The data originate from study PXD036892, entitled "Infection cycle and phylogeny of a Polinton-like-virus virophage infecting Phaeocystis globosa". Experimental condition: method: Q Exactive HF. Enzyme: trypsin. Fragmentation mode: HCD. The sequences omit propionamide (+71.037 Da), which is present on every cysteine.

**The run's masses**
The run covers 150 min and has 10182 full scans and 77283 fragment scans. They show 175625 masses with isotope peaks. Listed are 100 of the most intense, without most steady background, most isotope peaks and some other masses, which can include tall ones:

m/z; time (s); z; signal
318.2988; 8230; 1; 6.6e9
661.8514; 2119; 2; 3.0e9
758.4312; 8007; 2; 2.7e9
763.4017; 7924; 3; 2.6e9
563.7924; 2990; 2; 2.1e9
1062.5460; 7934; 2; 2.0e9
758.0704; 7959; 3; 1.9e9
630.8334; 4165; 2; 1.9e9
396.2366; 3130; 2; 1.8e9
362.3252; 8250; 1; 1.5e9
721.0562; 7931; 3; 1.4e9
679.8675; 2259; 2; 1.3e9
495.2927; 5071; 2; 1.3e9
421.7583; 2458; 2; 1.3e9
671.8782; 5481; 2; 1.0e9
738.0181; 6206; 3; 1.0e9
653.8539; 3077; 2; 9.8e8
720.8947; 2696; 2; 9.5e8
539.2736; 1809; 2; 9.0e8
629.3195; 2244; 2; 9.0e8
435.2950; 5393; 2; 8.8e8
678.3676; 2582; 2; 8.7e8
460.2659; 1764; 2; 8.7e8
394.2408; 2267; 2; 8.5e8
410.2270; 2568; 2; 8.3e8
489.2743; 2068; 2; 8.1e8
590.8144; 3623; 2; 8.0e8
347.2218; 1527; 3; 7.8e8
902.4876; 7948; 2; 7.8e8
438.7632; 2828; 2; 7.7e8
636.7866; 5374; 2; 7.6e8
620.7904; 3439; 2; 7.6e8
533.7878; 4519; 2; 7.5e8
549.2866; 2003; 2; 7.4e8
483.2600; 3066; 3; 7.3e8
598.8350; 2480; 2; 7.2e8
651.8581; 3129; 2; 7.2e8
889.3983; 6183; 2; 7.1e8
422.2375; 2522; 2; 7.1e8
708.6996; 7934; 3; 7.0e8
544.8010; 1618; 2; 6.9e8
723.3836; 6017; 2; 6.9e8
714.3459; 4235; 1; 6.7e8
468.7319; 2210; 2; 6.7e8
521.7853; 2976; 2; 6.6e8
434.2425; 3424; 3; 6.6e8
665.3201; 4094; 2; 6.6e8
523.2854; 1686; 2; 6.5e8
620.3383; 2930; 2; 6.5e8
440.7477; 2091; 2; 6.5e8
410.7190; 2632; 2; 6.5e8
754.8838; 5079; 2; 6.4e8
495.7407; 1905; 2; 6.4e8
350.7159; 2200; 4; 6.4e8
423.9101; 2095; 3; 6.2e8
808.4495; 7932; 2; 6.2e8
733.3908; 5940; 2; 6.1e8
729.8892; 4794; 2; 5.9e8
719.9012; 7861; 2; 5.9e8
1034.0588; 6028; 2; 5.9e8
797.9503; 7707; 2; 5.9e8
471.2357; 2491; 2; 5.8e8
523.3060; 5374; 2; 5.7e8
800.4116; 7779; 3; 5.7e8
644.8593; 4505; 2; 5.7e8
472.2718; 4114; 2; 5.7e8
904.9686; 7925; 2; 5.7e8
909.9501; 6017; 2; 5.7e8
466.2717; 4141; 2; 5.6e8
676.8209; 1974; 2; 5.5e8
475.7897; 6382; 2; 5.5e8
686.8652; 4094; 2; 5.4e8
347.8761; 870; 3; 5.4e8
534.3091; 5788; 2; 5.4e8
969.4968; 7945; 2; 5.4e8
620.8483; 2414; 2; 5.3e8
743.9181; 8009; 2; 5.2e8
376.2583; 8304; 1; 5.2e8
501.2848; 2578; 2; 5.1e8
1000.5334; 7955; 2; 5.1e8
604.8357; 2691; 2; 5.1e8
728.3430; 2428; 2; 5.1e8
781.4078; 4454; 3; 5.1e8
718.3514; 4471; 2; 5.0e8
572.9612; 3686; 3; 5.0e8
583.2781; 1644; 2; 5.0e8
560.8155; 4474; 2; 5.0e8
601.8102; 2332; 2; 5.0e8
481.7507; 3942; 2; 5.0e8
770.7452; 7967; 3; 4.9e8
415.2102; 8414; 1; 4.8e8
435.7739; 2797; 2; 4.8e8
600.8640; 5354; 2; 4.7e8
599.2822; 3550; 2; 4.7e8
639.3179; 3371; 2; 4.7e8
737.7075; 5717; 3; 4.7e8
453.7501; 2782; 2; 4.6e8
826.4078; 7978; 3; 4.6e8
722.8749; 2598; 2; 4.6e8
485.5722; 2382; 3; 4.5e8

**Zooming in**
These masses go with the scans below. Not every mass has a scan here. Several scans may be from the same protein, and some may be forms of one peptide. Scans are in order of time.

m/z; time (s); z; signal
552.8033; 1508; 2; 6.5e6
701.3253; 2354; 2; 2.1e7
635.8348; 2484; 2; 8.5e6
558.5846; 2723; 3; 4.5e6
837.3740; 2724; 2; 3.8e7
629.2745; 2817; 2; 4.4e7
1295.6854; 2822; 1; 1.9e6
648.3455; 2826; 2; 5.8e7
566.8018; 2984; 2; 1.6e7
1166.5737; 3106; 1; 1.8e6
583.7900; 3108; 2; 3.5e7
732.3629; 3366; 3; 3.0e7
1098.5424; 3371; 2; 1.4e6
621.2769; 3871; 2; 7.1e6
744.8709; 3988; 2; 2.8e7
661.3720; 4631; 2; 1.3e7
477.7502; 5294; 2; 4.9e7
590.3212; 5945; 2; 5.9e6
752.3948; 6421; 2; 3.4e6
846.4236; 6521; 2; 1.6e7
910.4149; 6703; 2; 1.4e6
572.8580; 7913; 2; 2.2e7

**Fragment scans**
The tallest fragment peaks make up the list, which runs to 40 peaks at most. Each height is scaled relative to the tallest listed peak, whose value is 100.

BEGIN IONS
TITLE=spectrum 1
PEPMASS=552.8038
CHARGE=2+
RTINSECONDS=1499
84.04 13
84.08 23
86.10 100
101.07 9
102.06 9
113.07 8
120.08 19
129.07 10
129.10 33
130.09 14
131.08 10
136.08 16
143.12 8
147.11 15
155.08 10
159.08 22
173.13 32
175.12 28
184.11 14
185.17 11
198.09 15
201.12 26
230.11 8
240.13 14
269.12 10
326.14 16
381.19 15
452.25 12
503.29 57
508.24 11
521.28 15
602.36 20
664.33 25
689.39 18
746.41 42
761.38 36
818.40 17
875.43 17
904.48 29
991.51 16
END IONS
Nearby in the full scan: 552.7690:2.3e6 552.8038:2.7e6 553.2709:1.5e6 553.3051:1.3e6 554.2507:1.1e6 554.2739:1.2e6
Ranked matches:
#1 LSGTGSVGATVR 0.99
Assigned peaks:
* 86.10 = L/I immonium
* 101.07 = int GA-CO
* 129.07 = int GA
* 131.08 = int GT-CO
* 159.08 = int GT
* 173.13 = a2
* 175.12 = y1
* 201.12 = b2
* 230.11 = int GAT
* 240.13 = b3-H2O
* 503.29 = y5
* 602.36 = y6
* 689.39 = y7
* 746.41 = y8
* 904.48 = y10
* 991.51 = y11

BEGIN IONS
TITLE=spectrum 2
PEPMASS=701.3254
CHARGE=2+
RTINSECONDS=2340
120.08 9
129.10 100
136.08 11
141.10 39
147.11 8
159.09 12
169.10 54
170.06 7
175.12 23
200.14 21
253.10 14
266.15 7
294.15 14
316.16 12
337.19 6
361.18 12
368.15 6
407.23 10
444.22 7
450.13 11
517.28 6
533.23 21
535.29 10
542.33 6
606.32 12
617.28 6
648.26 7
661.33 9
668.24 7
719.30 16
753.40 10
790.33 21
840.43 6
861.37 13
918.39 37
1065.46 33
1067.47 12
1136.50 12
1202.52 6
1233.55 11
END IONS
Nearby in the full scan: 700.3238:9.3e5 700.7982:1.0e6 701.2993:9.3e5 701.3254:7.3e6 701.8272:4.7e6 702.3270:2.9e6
Ranked matches:
#1 PAPAFGAAADGDADR 0.99
Assigned peaks:
* 120.08 = F immonium
* 141.10 = a2
* 169.10 = b2
* 175.12 = y1
* 266.15 = b3
* 316.16 = int PAF
* 337.19 = b4
* 361.18 = y3
* 444.22 = int PAFGA
* 533.23 = y5
* 617.28 = y13 2+
* 648.26 = y6
* 719.30 = y7
* 790.33 = y8
* 861.37 = y9
* 918.39 = y10
* 1065.46 = y11
* 1136.50 = y12
* 1233.55 = y13

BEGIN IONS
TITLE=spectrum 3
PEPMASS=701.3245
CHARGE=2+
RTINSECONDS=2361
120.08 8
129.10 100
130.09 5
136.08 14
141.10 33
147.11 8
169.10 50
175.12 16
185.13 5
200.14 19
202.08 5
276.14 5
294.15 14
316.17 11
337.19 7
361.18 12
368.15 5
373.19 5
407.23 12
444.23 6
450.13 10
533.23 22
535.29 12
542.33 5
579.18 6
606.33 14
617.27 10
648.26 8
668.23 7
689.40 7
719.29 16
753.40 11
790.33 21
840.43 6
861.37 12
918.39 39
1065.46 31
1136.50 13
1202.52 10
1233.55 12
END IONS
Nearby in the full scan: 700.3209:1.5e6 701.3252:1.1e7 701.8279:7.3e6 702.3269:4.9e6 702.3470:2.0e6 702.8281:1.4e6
The same precursor as scan 2 and at about the same time. Recurring here: that scan's y7, y8, y9, y10, y11, y12, y13 and y13 2+.
Ranked matches:
#1 PAPAFGAAADGDADR 0.99
Assigned peaks:
* 120.08 = F immonium
* 141.10 = a2
* 169.10 = b2
* 175.12 = y1
* 276.14 = int AFG
* 316.17 = int PAF
* 337.19 = b4
* 361.18 = y3
* 373.19 = int PAFG
* 444.23 = int PAFGA
* 533.23 = y5
* 617.27 = y13 2+
* 648.26 = y6
* 719.29 = y7
* 790.33 = y8
* 861.37 = y9
* 918.39 = y10
* 1065.46 = y11
* 1136.50 = y12
* 1233.55 = y13

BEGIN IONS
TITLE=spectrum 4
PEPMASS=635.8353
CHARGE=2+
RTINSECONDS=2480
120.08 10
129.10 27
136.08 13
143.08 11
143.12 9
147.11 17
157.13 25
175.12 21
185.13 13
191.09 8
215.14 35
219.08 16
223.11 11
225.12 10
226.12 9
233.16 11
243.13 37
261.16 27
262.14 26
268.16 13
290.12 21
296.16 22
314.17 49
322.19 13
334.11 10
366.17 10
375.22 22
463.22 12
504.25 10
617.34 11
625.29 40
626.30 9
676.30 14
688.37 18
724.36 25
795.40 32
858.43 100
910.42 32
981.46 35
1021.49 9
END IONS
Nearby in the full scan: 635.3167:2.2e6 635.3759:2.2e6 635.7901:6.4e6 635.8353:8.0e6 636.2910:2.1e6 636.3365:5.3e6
Ranked matches:
#1 ELAVPTNDNAVK 0.90
Assigned peaks:
* 129.10 = y1-H2O
* 147.11 = y1
* 215.14 = a2
* 225.12 = b2-H2O
* 243.13 = b2
* 268.16 = int AVP
* 296.16 = b3-H2O
* 314.17 = b3
* 858.43 = y8

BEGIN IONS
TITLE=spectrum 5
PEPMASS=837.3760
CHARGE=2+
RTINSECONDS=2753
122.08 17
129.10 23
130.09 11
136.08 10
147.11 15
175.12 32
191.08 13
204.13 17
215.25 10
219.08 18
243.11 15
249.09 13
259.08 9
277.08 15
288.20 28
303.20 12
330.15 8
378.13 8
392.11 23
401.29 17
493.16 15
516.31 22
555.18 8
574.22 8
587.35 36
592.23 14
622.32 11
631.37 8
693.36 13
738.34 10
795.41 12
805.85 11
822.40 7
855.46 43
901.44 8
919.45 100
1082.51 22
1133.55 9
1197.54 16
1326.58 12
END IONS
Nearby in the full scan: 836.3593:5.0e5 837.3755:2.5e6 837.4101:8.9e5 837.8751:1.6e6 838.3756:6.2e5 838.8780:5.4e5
Ranked matches:
#1 VTM(+15.99)EDYPEAGM(+15.99)SALK 0.99
Assigned peaks:
* 129.10 = y1-H2O
* 130.09 = y1-NH3
* 136.08 = Y immonium
* 147.11 = y1
* 330.15 = b3-H2O
* 378.13 = int TM(+15.99)E
* 392.11 = int M(+15.99)ED
* 493.16 = int TM(+15.99)ED
* 574.22 = b5-H2O
* 592.23 = b5
* 622.32 = y6
* 693.36 = y7
* 822.40 = y8
* 855.46 = y9-CH4SO
* 901.44 = y9-H2O
* 919.45 = y9
* 1082.51 = y10
* 1133.55 = y11-CH4SO
* 1197.54 = y11
* 1326.58 = y12

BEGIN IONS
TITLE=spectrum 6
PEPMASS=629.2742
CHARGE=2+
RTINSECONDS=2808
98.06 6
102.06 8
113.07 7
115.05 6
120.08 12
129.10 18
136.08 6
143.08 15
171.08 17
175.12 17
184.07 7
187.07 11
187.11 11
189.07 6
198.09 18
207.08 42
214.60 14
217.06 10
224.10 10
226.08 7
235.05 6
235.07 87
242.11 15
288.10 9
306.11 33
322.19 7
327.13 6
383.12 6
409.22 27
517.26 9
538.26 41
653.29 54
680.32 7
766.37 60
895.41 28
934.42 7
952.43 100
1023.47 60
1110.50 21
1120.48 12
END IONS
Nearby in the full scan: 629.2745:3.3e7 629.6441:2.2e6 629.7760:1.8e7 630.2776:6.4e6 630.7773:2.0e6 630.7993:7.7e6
Ranked matches:
#1 M(+15.99)SAGELDESFR 0.99
Assigned peaks:
* 102.06 = E immonium
* 120.08 = F immonium
* 171.08 = b2-CH4SO
* 175.12 = y1
* 187.07 = int GE
* 207.08 = a2
* 217.06 = b2-H2O
* 235.07 = b2
* 242.11 = b3-CH4SO
* 288.10 = b3-H2O
* 306.11 = b3
* 322.19 = y2
* 409.22 = y3
* 538.26 = y4
* 653.29 = y5
* 766.37 = y6
* 895.41 = y7
* 934.42 = y8-H2O
* 952.43 = y8
* 1023.47 = y9
* 1110.50 = y10

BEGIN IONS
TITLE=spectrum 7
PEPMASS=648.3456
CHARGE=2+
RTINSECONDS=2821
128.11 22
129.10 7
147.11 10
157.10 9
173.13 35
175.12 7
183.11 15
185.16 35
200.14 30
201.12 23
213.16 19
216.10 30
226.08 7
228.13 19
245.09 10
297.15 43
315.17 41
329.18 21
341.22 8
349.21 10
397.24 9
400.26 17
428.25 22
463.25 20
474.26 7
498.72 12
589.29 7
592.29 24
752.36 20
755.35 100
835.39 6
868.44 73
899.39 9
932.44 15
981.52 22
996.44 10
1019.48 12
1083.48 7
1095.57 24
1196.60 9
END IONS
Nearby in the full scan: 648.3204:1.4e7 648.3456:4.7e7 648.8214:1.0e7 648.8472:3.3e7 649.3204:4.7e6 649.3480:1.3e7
Ranked matches:
#1 VTNLIYENTTK 0.99
Assigned peaks:
* 129.10 = y1-H2O
* 147.11 = y1
* 173.13 = a2
* 183.11 = b2-H2O
* 200.14 = int NL-CO
* 201.12 = b2
* 216.10 = int TN
* 228.13 = int NL
* 297.15 = b3-H2O
* 315.17 = b3
* 329.18 = int TNL
* 341.22 = int NLI
* 349.21 = y3
* 400.26 = a4
* 428.25 = b4
* 463.25 = y4
* 592.29 = y5
* 755.35 = y6
* 868.44 = y7
* 981.52 = y8
* 1095.57 = y9
* 1196.60 = y10

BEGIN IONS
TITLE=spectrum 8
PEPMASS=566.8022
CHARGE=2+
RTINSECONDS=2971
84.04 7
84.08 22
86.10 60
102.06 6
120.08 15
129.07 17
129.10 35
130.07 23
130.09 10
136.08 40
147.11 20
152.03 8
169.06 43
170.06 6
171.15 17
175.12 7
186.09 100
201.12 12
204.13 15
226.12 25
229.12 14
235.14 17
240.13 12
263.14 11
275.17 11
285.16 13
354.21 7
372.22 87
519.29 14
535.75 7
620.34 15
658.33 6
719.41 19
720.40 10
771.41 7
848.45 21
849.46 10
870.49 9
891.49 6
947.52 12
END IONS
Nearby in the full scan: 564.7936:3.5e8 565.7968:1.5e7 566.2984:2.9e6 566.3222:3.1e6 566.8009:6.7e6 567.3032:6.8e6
Ranked matches:
#1 GQVEVTFPQK 0.99
Assigned peaks:
* 84.04 = E-H2O immonium
* 84.08 = K-NH3 immonium
* 102.06 = E immonium
* 120.08 = F immonium
* 129.10 = y1-H2O
* 130.09 = y1-NH3
* 147.11 = y1
* 169.06 = b2-NH3
* 170.06 = b2-NH3 iso1
* 186.09 = b2
* 201.12 = int VT
* 226.12 = int PQ
* 229.12 = int VE
* 275.17 = y2
* 285.16 = b3
* 354.21 = y3-H2O
* 372.22 = y3
* 519.29 = y4
* 620.34 = y5
* 719.41 = y6
* 848.45 = y7
* 947.52 = y8

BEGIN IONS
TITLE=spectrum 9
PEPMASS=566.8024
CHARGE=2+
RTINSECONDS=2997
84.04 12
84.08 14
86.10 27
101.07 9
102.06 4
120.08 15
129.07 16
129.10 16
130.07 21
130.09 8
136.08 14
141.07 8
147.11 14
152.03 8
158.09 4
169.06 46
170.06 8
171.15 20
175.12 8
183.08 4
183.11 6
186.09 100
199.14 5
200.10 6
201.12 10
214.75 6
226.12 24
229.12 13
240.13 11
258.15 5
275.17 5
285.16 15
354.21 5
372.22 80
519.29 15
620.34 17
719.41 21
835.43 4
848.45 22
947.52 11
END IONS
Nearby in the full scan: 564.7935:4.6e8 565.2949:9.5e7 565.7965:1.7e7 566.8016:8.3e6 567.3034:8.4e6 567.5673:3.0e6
The same precursor as scan 8 and at about the same time. The peaks in common include that scan's y1, y2, y3, y4, y5, y6, y7 and y8.
Ranked matches:
#1 GQVEVTFPQK 0.99
Assigned peaks:
* 84.04 = E-H2O immonium
* 84.08 = K-NH3 immonium
* 101.07 = Q immonium
* 102.06 = E immonium
* 120.08 = F immonium
* 129.10 = y1-H2O
* 130.09 = y1-NH3
* 147.11 = y1
* 158.09 = a2
* 169.06 = b2-NH3
* 183.11 = int VT-H2O
* 186.09 = b2
* 201.12 = int VT
* 226.12 = int PQ
* 229.12 = int VE
* 258.15 = y2-NH3
* 275.17 = y2
* 285.16 = b3
* 354.21 = y3-H2O
* 372.22 = y3
* 519.29 = y4
* 620.34 = y5
* 719.41 = y6
* 848.45 = y7
* 947.52 = y8

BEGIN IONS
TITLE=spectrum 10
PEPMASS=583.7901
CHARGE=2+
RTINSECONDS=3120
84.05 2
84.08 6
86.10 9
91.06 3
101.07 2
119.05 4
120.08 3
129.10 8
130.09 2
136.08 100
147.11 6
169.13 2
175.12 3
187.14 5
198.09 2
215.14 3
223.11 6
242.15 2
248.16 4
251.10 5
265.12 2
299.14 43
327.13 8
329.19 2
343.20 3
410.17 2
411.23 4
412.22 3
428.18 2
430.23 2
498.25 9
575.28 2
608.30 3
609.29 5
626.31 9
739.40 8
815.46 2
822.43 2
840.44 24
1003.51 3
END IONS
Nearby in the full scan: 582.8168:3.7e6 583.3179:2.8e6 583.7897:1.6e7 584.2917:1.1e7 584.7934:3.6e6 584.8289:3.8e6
Ranked matches:
#1 YYTIQSYTK 0.99
Assigned peaks:
* 84.05 = Q-NH3 immonium
* 84.08 = K-NH3 immonium
* 86.10 = L/I immonium
* 101.07 = Q immonium
* 129.10 = y1-H2O
* 130.09 = y1-NH3
* 136.08 = Y immonium
* 147.11 = y1
* 187.14 = int TI-CO
* 215.14 = int TI
* 223.11 = int SY-CO
* 242.15 = int IQ
* 248.16 = y2
* 251.10 = int SY
* 265.12 = int YT
* 299.14 = a2
* 327.13 = b2
* 343.20 = int TIQ
* 410.17 = b3-H2O
* 411.23 = y3
* 428.18 = b3
* 430.23 = int TIQS
* 498.25 = y4
* 575.28 = parent-NH3 2+
* 608.30 = y5-H2O
* 609.29 = y5-NH3
* 626.31 = y5
* 739.40 = y6
* 822.43 = y7-H2O
* 840.44 = y7
* 1003.51 = y8

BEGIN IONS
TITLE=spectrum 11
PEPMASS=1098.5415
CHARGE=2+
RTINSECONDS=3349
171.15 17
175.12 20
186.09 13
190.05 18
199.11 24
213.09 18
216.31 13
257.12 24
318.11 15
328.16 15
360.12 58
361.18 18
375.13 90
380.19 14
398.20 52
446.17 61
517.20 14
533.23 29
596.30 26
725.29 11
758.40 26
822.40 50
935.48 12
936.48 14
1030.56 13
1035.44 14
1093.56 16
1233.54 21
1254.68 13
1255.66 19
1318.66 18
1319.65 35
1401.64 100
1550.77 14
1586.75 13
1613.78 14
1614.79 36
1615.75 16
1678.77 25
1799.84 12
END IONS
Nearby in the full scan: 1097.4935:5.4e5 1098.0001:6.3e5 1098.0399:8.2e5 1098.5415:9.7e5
Ranked matches:
#1 VVPTPDGKPAPAFGAAADGDADR via the M+1 peak 0.90
Assigned peaks:
* 171.15 = a2
* 175.12 = y1
* 361.18 = y3
* 398.20 = int PDGK
* 533.23 = y5
* 596.30 = int PTPDGK
* 1233.54 = y13
* 1401.64 = y15
* 1586.75 = y17

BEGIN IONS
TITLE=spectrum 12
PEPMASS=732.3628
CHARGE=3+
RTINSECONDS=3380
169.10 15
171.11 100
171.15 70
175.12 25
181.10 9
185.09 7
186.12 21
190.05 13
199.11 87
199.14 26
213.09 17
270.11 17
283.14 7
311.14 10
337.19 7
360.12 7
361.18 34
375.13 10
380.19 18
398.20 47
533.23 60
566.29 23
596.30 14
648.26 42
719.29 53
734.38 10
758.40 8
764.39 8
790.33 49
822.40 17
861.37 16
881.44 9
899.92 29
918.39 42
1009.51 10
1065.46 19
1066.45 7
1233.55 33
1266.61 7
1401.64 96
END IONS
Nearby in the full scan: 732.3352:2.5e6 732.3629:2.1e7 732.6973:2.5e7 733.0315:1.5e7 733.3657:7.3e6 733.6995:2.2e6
Against scan 2, this peptide measures about 793.43 Da heavier. Recurring here: that scan's y5, y6, y7, y8, y9, y10, y11 and y13.
Ranked matches:
#1 VVPTPDGKPAPAFGAAADGDADR 0.99
Assigned peaks:
* 169.10 = int PA
* 171.11 = int PT-CO
* 171.15 = a2
* 175.12 = y1
* 181.10 = y3 2+
* 185.09 = int PD-CO
* 186.12 = int GK
* 199.11 = int PT
* 199.14 = b2
* 213.09 = int PD
* 270.11 = int PDG
* 337.19 = int PAPA
* 361.18 = y3
* 398.20 = int PDGK
* 533.23 = y5
* 566.29 = int PDGKPA
* 596.30 = int PTPDGK
* 648.26 = y6
* 719.29 = y7
* 790.33 = y8
* 861.37 = y9
* 899.92 = y19 2+
* 918.39 = y10
* 1065.46 = y11
* 1233.55 = y13
* 1401.64 = y15

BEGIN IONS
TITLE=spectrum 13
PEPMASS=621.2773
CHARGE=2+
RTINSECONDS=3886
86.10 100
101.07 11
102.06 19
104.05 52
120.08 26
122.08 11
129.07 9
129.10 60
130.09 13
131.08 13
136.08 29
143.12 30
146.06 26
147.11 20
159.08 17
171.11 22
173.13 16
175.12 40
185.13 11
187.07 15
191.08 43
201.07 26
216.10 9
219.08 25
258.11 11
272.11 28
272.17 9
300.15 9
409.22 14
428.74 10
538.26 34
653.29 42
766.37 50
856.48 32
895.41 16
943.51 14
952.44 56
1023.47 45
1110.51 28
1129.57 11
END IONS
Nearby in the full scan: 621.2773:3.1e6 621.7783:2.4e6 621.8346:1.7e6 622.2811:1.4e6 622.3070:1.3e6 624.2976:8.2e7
Against scan 6, the neutral mass is about 15.99 Da lighter. Shared peaks include scan 6's y3, y4, y5, y6, y7, y8, y9 and y10. Shifted by that mass: that scan's b2 to 219.08.
Ranked matches:
#1 MSAGELDESFR 0.99
Assigned peaks:
* 86.10 = L/I immonium
* 101.07 = int AG-CO
* 102.06 = E immonium
* 104.05 = M immonium
* 120.08 = F immonium
* 129.07 = int AG
* 131.08 = int SA-CO
* 159.08 = int SA
* 175.12 = y1
* 187.07 = int GE
* 191.08 = a2
* 201.07 = b2-H2O
* 216.10 = int SAG
* 219.08 = b2
* 258.11 = int AGE
* 272.11 = b3-H2O
* 300.15 = int GEL
* 409.22 = y3
* 538.26 = y4
* 653.29 = y5
* 766.37 = y6
* 895.41 = y7
* 952.44 = y8
* 1023.47 = y9
* 1110.51 = y10

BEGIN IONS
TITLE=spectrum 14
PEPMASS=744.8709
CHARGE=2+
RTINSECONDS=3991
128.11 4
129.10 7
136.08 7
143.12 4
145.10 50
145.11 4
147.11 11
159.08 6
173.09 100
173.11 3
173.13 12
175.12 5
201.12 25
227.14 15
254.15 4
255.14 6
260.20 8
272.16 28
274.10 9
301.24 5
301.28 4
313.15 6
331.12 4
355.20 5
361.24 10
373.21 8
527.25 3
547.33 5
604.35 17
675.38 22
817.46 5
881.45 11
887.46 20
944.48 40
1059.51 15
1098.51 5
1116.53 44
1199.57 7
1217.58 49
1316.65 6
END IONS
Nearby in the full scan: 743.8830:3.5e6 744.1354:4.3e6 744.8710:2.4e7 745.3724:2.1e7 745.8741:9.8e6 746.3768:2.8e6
Ranked matches: not identified

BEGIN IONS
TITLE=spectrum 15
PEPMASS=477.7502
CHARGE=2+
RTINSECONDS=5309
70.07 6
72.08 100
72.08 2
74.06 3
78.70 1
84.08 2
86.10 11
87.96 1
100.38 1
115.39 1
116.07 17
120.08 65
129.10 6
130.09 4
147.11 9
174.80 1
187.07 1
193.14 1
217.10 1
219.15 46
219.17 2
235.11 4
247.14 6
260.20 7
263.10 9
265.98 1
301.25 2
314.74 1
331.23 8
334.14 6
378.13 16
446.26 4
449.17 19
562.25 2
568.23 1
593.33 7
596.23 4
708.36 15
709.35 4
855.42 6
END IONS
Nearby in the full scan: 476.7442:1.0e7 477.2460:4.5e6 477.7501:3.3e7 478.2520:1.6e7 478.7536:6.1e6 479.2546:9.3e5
Ranked matches:
#1 VFDFDAIK 0.99
Assigned peaks:
* 72.08 = V immonium
* 84.08 = K-NH3 immonium
* 86.10 = L/I immonium
* 120.08 = F immonium
* 129.10 = y1-H2O
* 130.09 = y1-NH3
* 147.11 = y1
* 187.07 = int DA
* 219.15 = a2
* 235.11 = int FD-CO
* 247.14 = b2
* 260.20 = y2
* 263.10 = int FD
* 331.23 = y3
* 334.14 = int FDA
* 378.13 = int DFD
* 446.26 = y4
* 449.17 = int DFDA
* 593.33 = y5
* 708.36 = y6
* 855.42 = y7

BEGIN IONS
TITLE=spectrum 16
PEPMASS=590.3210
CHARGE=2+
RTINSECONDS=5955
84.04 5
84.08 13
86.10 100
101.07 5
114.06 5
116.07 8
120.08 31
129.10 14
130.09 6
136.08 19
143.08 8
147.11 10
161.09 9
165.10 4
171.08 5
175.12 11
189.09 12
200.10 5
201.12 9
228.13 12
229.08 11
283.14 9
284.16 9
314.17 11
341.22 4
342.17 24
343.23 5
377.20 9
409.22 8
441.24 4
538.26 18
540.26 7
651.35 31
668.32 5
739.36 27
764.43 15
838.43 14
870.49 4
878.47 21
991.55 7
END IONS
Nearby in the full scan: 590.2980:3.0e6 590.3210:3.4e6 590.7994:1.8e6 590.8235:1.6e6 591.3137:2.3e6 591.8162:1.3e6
Ranked matches:
#1 STLNLLEYAR 0.99
Assigned peaks:
* 84.04 = E-H2O immonium
* 86.10 = L/I immonium
* 136.08 = Y immonium
* 161.09 = a2
* 171.08 = b2-H2O
* 175.12 = y1
* 189.09 = b2
* 228.13 = int LN
* 284.16 = b3-H2O
* 341.22 = int LNL
* 409.22 = y3
* 538.26 = y4
* 651.35 = y5
* 764.43 = y6
* 878.47 = y7
* 991.55 = y8

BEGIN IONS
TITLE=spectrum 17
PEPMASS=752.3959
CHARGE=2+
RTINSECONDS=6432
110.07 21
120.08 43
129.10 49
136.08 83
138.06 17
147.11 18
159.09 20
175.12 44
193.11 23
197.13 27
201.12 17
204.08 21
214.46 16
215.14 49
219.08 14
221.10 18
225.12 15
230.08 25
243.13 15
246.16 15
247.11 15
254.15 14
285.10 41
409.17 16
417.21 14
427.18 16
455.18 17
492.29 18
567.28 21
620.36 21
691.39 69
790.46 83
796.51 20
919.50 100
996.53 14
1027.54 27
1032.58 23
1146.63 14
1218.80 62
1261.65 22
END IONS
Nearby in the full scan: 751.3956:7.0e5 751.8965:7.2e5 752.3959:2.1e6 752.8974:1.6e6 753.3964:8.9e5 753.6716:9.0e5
Ranked matches:
#1 ELDNLEVAQFVAR 0.99
Assigned peaks:
* 120.08 = F immonium
* 175.12 = y1
* 215.14 = a2
* 225.12 = b2-H2O
* 230.08 = int DN
* 243.13 = b2
* 246.16 = y2
* 455.18 = b4-NH3
* 492.29 = y4
* 567.28 = b5-H2O
* 620.36 = y5
* 691.39 = y6
* 790.46 = y7
* 919.50 = y8
* 1032.58 = y9
* 1146.63 = y10
* 1261.65 = y11

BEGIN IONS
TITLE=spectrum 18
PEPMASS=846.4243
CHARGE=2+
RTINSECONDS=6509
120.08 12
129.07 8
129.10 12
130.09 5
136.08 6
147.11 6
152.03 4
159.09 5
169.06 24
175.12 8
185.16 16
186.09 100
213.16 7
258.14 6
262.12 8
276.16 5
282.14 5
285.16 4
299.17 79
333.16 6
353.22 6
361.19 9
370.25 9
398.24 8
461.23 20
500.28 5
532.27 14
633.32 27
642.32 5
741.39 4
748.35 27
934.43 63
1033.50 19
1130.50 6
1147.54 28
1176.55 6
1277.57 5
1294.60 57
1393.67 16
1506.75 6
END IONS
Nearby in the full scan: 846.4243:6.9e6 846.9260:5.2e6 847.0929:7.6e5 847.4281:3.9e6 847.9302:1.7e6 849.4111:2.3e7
Ranked matches:
#1 GQLVFNVWDTAGQEK 0.99
Assigned peaks:
* 120.08 = F immonium
* 129.07 = int AG
* 129.10 = y1-H2O
* 130.09 = y1-NH3
* 147.11 = y1
* 159.09 = W immonium
* 169.06 = b2-NH3
* 185.16 = int LV-CO
* 186.09 = b2
* 213.16 = int LV
* 258.14 = y2-H2O
* 262.12 = int FN
* 276.16 = y2
* 282.14 = b3-NH3
* 299.17 = b3
* 361.19 = int VFN
* 370.25 = a4
* 398.24 = b4
* 461.23 = y4
* 532.27 = y5
* 633.32 = y6
* 642.32 = b6-NH3
* 741.39 = b7-NH3
* 748.35 = y7
* 934.43 = y8
* 1033.50 = y9
* 1130.50 = y10-NH3
* 1147.54 = y10
* 1277.57 = y11-NH3
* 1294.60 = y11
* 1393.67 = y12
* 1506.75 = y13

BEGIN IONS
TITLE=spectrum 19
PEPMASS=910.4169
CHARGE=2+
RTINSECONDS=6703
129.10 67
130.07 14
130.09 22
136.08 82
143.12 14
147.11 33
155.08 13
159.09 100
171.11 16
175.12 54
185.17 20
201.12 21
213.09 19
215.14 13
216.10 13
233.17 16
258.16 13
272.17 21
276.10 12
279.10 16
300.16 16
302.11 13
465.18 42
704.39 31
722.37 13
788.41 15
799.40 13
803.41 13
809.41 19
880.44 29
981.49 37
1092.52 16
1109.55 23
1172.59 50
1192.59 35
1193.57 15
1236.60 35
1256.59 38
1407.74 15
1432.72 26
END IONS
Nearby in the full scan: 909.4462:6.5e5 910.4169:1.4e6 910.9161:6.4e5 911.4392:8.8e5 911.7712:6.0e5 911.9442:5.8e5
Ranked matches:
#1 YDWVM(+15.99)QTASADEFLK 0.99
Assigned peaks:
* 129.10 = y1-H2O
* 130.09 = y1-NH3
* 136.08 = Y immonium
* 147.11 = y1
* 159.09 = W immonium
* 276.10 = int M(+15.99)Q
* 279.10 = b2
* 302.11 = int DW
* 465.18 = b3
* 722.37 = y6
* 809.41 = y7
* 880.44 = y8
* 981.49 = y9
* 1092.52 = y10-NH3
* 1109.55 = y10
* 1192.59 = y11-CH4SO
* 1256.59 = y11

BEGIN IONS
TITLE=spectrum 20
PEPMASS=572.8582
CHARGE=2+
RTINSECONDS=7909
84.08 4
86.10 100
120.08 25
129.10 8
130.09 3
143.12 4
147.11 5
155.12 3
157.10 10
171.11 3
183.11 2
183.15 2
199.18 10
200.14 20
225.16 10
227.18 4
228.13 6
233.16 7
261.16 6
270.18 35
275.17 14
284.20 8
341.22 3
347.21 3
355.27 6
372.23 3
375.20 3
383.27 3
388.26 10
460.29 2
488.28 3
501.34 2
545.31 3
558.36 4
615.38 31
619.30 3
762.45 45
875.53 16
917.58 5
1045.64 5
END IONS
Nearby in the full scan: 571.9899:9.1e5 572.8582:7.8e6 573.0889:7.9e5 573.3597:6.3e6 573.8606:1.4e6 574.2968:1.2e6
Ranked matches: no reliable match

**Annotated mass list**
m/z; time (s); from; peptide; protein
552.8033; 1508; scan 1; LSGTGSVGATVR; phosphoglucomutase (alpha-D-glucose-1,6-bisphosphate-dependent) (A0A7S0EQS2)
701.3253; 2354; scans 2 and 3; PAPAFGAAADGDADR; phosphoglucomutase (alpha-D-glucose-1,6-bisphosphate-dependent) (A0A7S0EQS2)
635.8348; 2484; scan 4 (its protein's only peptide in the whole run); ELAVPTNDNAVK; Pre-mRNA processing factor 4 (PRP4)-like domain-containing protein (A0A7S0HHR4) (rests on one peptide)
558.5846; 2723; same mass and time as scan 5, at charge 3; VTM(+15.99)EDYPEAGM(+15.99)SALK; Uncharacterized protein (A0A7S0I5H1)
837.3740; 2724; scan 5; VTM(+15.99)EDYPEAGM(+15.99)SALK; Uncharacterized protein (A0A7S0I5H1)
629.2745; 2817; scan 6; M(+15.99)SAGELDESFR; Uncharacterized protein (A0A7S0I5H1)
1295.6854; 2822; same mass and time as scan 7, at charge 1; VTNLIYENTTK; phosphoglucomutase (alpha-D-glucose-1,6-bisphosphate-dependent) (A0A7S0EQS2)
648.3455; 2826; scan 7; VTNLIYENTTK; phosphoglucomutase (alpha-D-glucose-1,6-bisphosphate-dependent) (A0A7S0EQS2)
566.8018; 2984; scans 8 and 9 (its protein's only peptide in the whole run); GQVEVTFPQK; 2Fe-2S ferredoxin-type domain-containing protein (A0A7S0EBW5) (rests on one peptide)
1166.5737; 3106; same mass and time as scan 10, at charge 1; YYTIQSYTK; Uncharacterized protein (A0A7S0I5H1)
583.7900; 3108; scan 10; YYTIQSYTK; Uncharacterized protein (A0A7S0I5H1)
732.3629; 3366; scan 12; VVPTPDGKPAPAFGAAADGDADR; phosphoglucomutase (alpha-D-glucose-1,6-bisphosphate-dependent) (A0A7S0EQS2)
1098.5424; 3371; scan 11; VVPTPDGKPAPAFGAAADGDADR via the M+1 peak; phosphoglucomutase (alpha-D-glucose-1,6-bisphosphate-dependent) (A0A7S0EQS2)
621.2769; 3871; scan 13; MSAGELDESFR; Uncharacterized protein (A0A7S0I5H1)
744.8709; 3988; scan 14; unassigned; -
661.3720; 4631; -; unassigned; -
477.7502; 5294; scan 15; VFDFDAIK; phosphoglucomutase (alpha-D-glucose-1,6-bisphosphate-dependent) (A0A7S0EQS2)
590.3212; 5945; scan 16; STLNLLEYAR; NAD-dependent epimerase/dehydratase domain-containing protein (A0A7S0ECJ3)
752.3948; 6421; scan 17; ELDNLEVAQFVAR; NAD-dependent epimerase/dehydratase domain-containing protein (A0A7S0ECJ3)
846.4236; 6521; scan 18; GQLVFNVWDTAGQEK; GTP-binding nuclear protein (A0A7S1HR20)
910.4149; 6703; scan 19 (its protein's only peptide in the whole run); YDWVM(+15.99)QTASADEFLK; Uncharacterized protein (A0A7S0HVL7) (rests on one peptide)
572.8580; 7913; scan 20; unassigned; -

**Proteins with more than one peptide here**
- Scans 1, 2, 3, 7, 11, 12 and 15: 5 peptides of phosphoglucomutase (alpha-D-glucose-1,6-bisphosphate-dependent) (PANT1444_LOCUS11962, A0A7S0EQS2, Phaeocystis antarctica). These scans cover residues 149-159, 204-211, 291-313 and 543-554 of its 603 residues.
- Scans 5, 6, 10 and 13: 3 peptides of Uncharacterized protein (PANT1444_LOCUS21128, A0A7S0I5H1, Phaeocystis antarctica). These scans cover residues 35-45 and 83-106 of its 106 residues.
- Scans 16 and 17: 2 peptides of NAD-dependent epimerase/dehydratase domain-containing protein (PANT1444_LOCUS6336, A0A7S0ECJ3, Phaeocystis antarctica). These scans cover residues 515-524 and 662-674 of its 779 residues.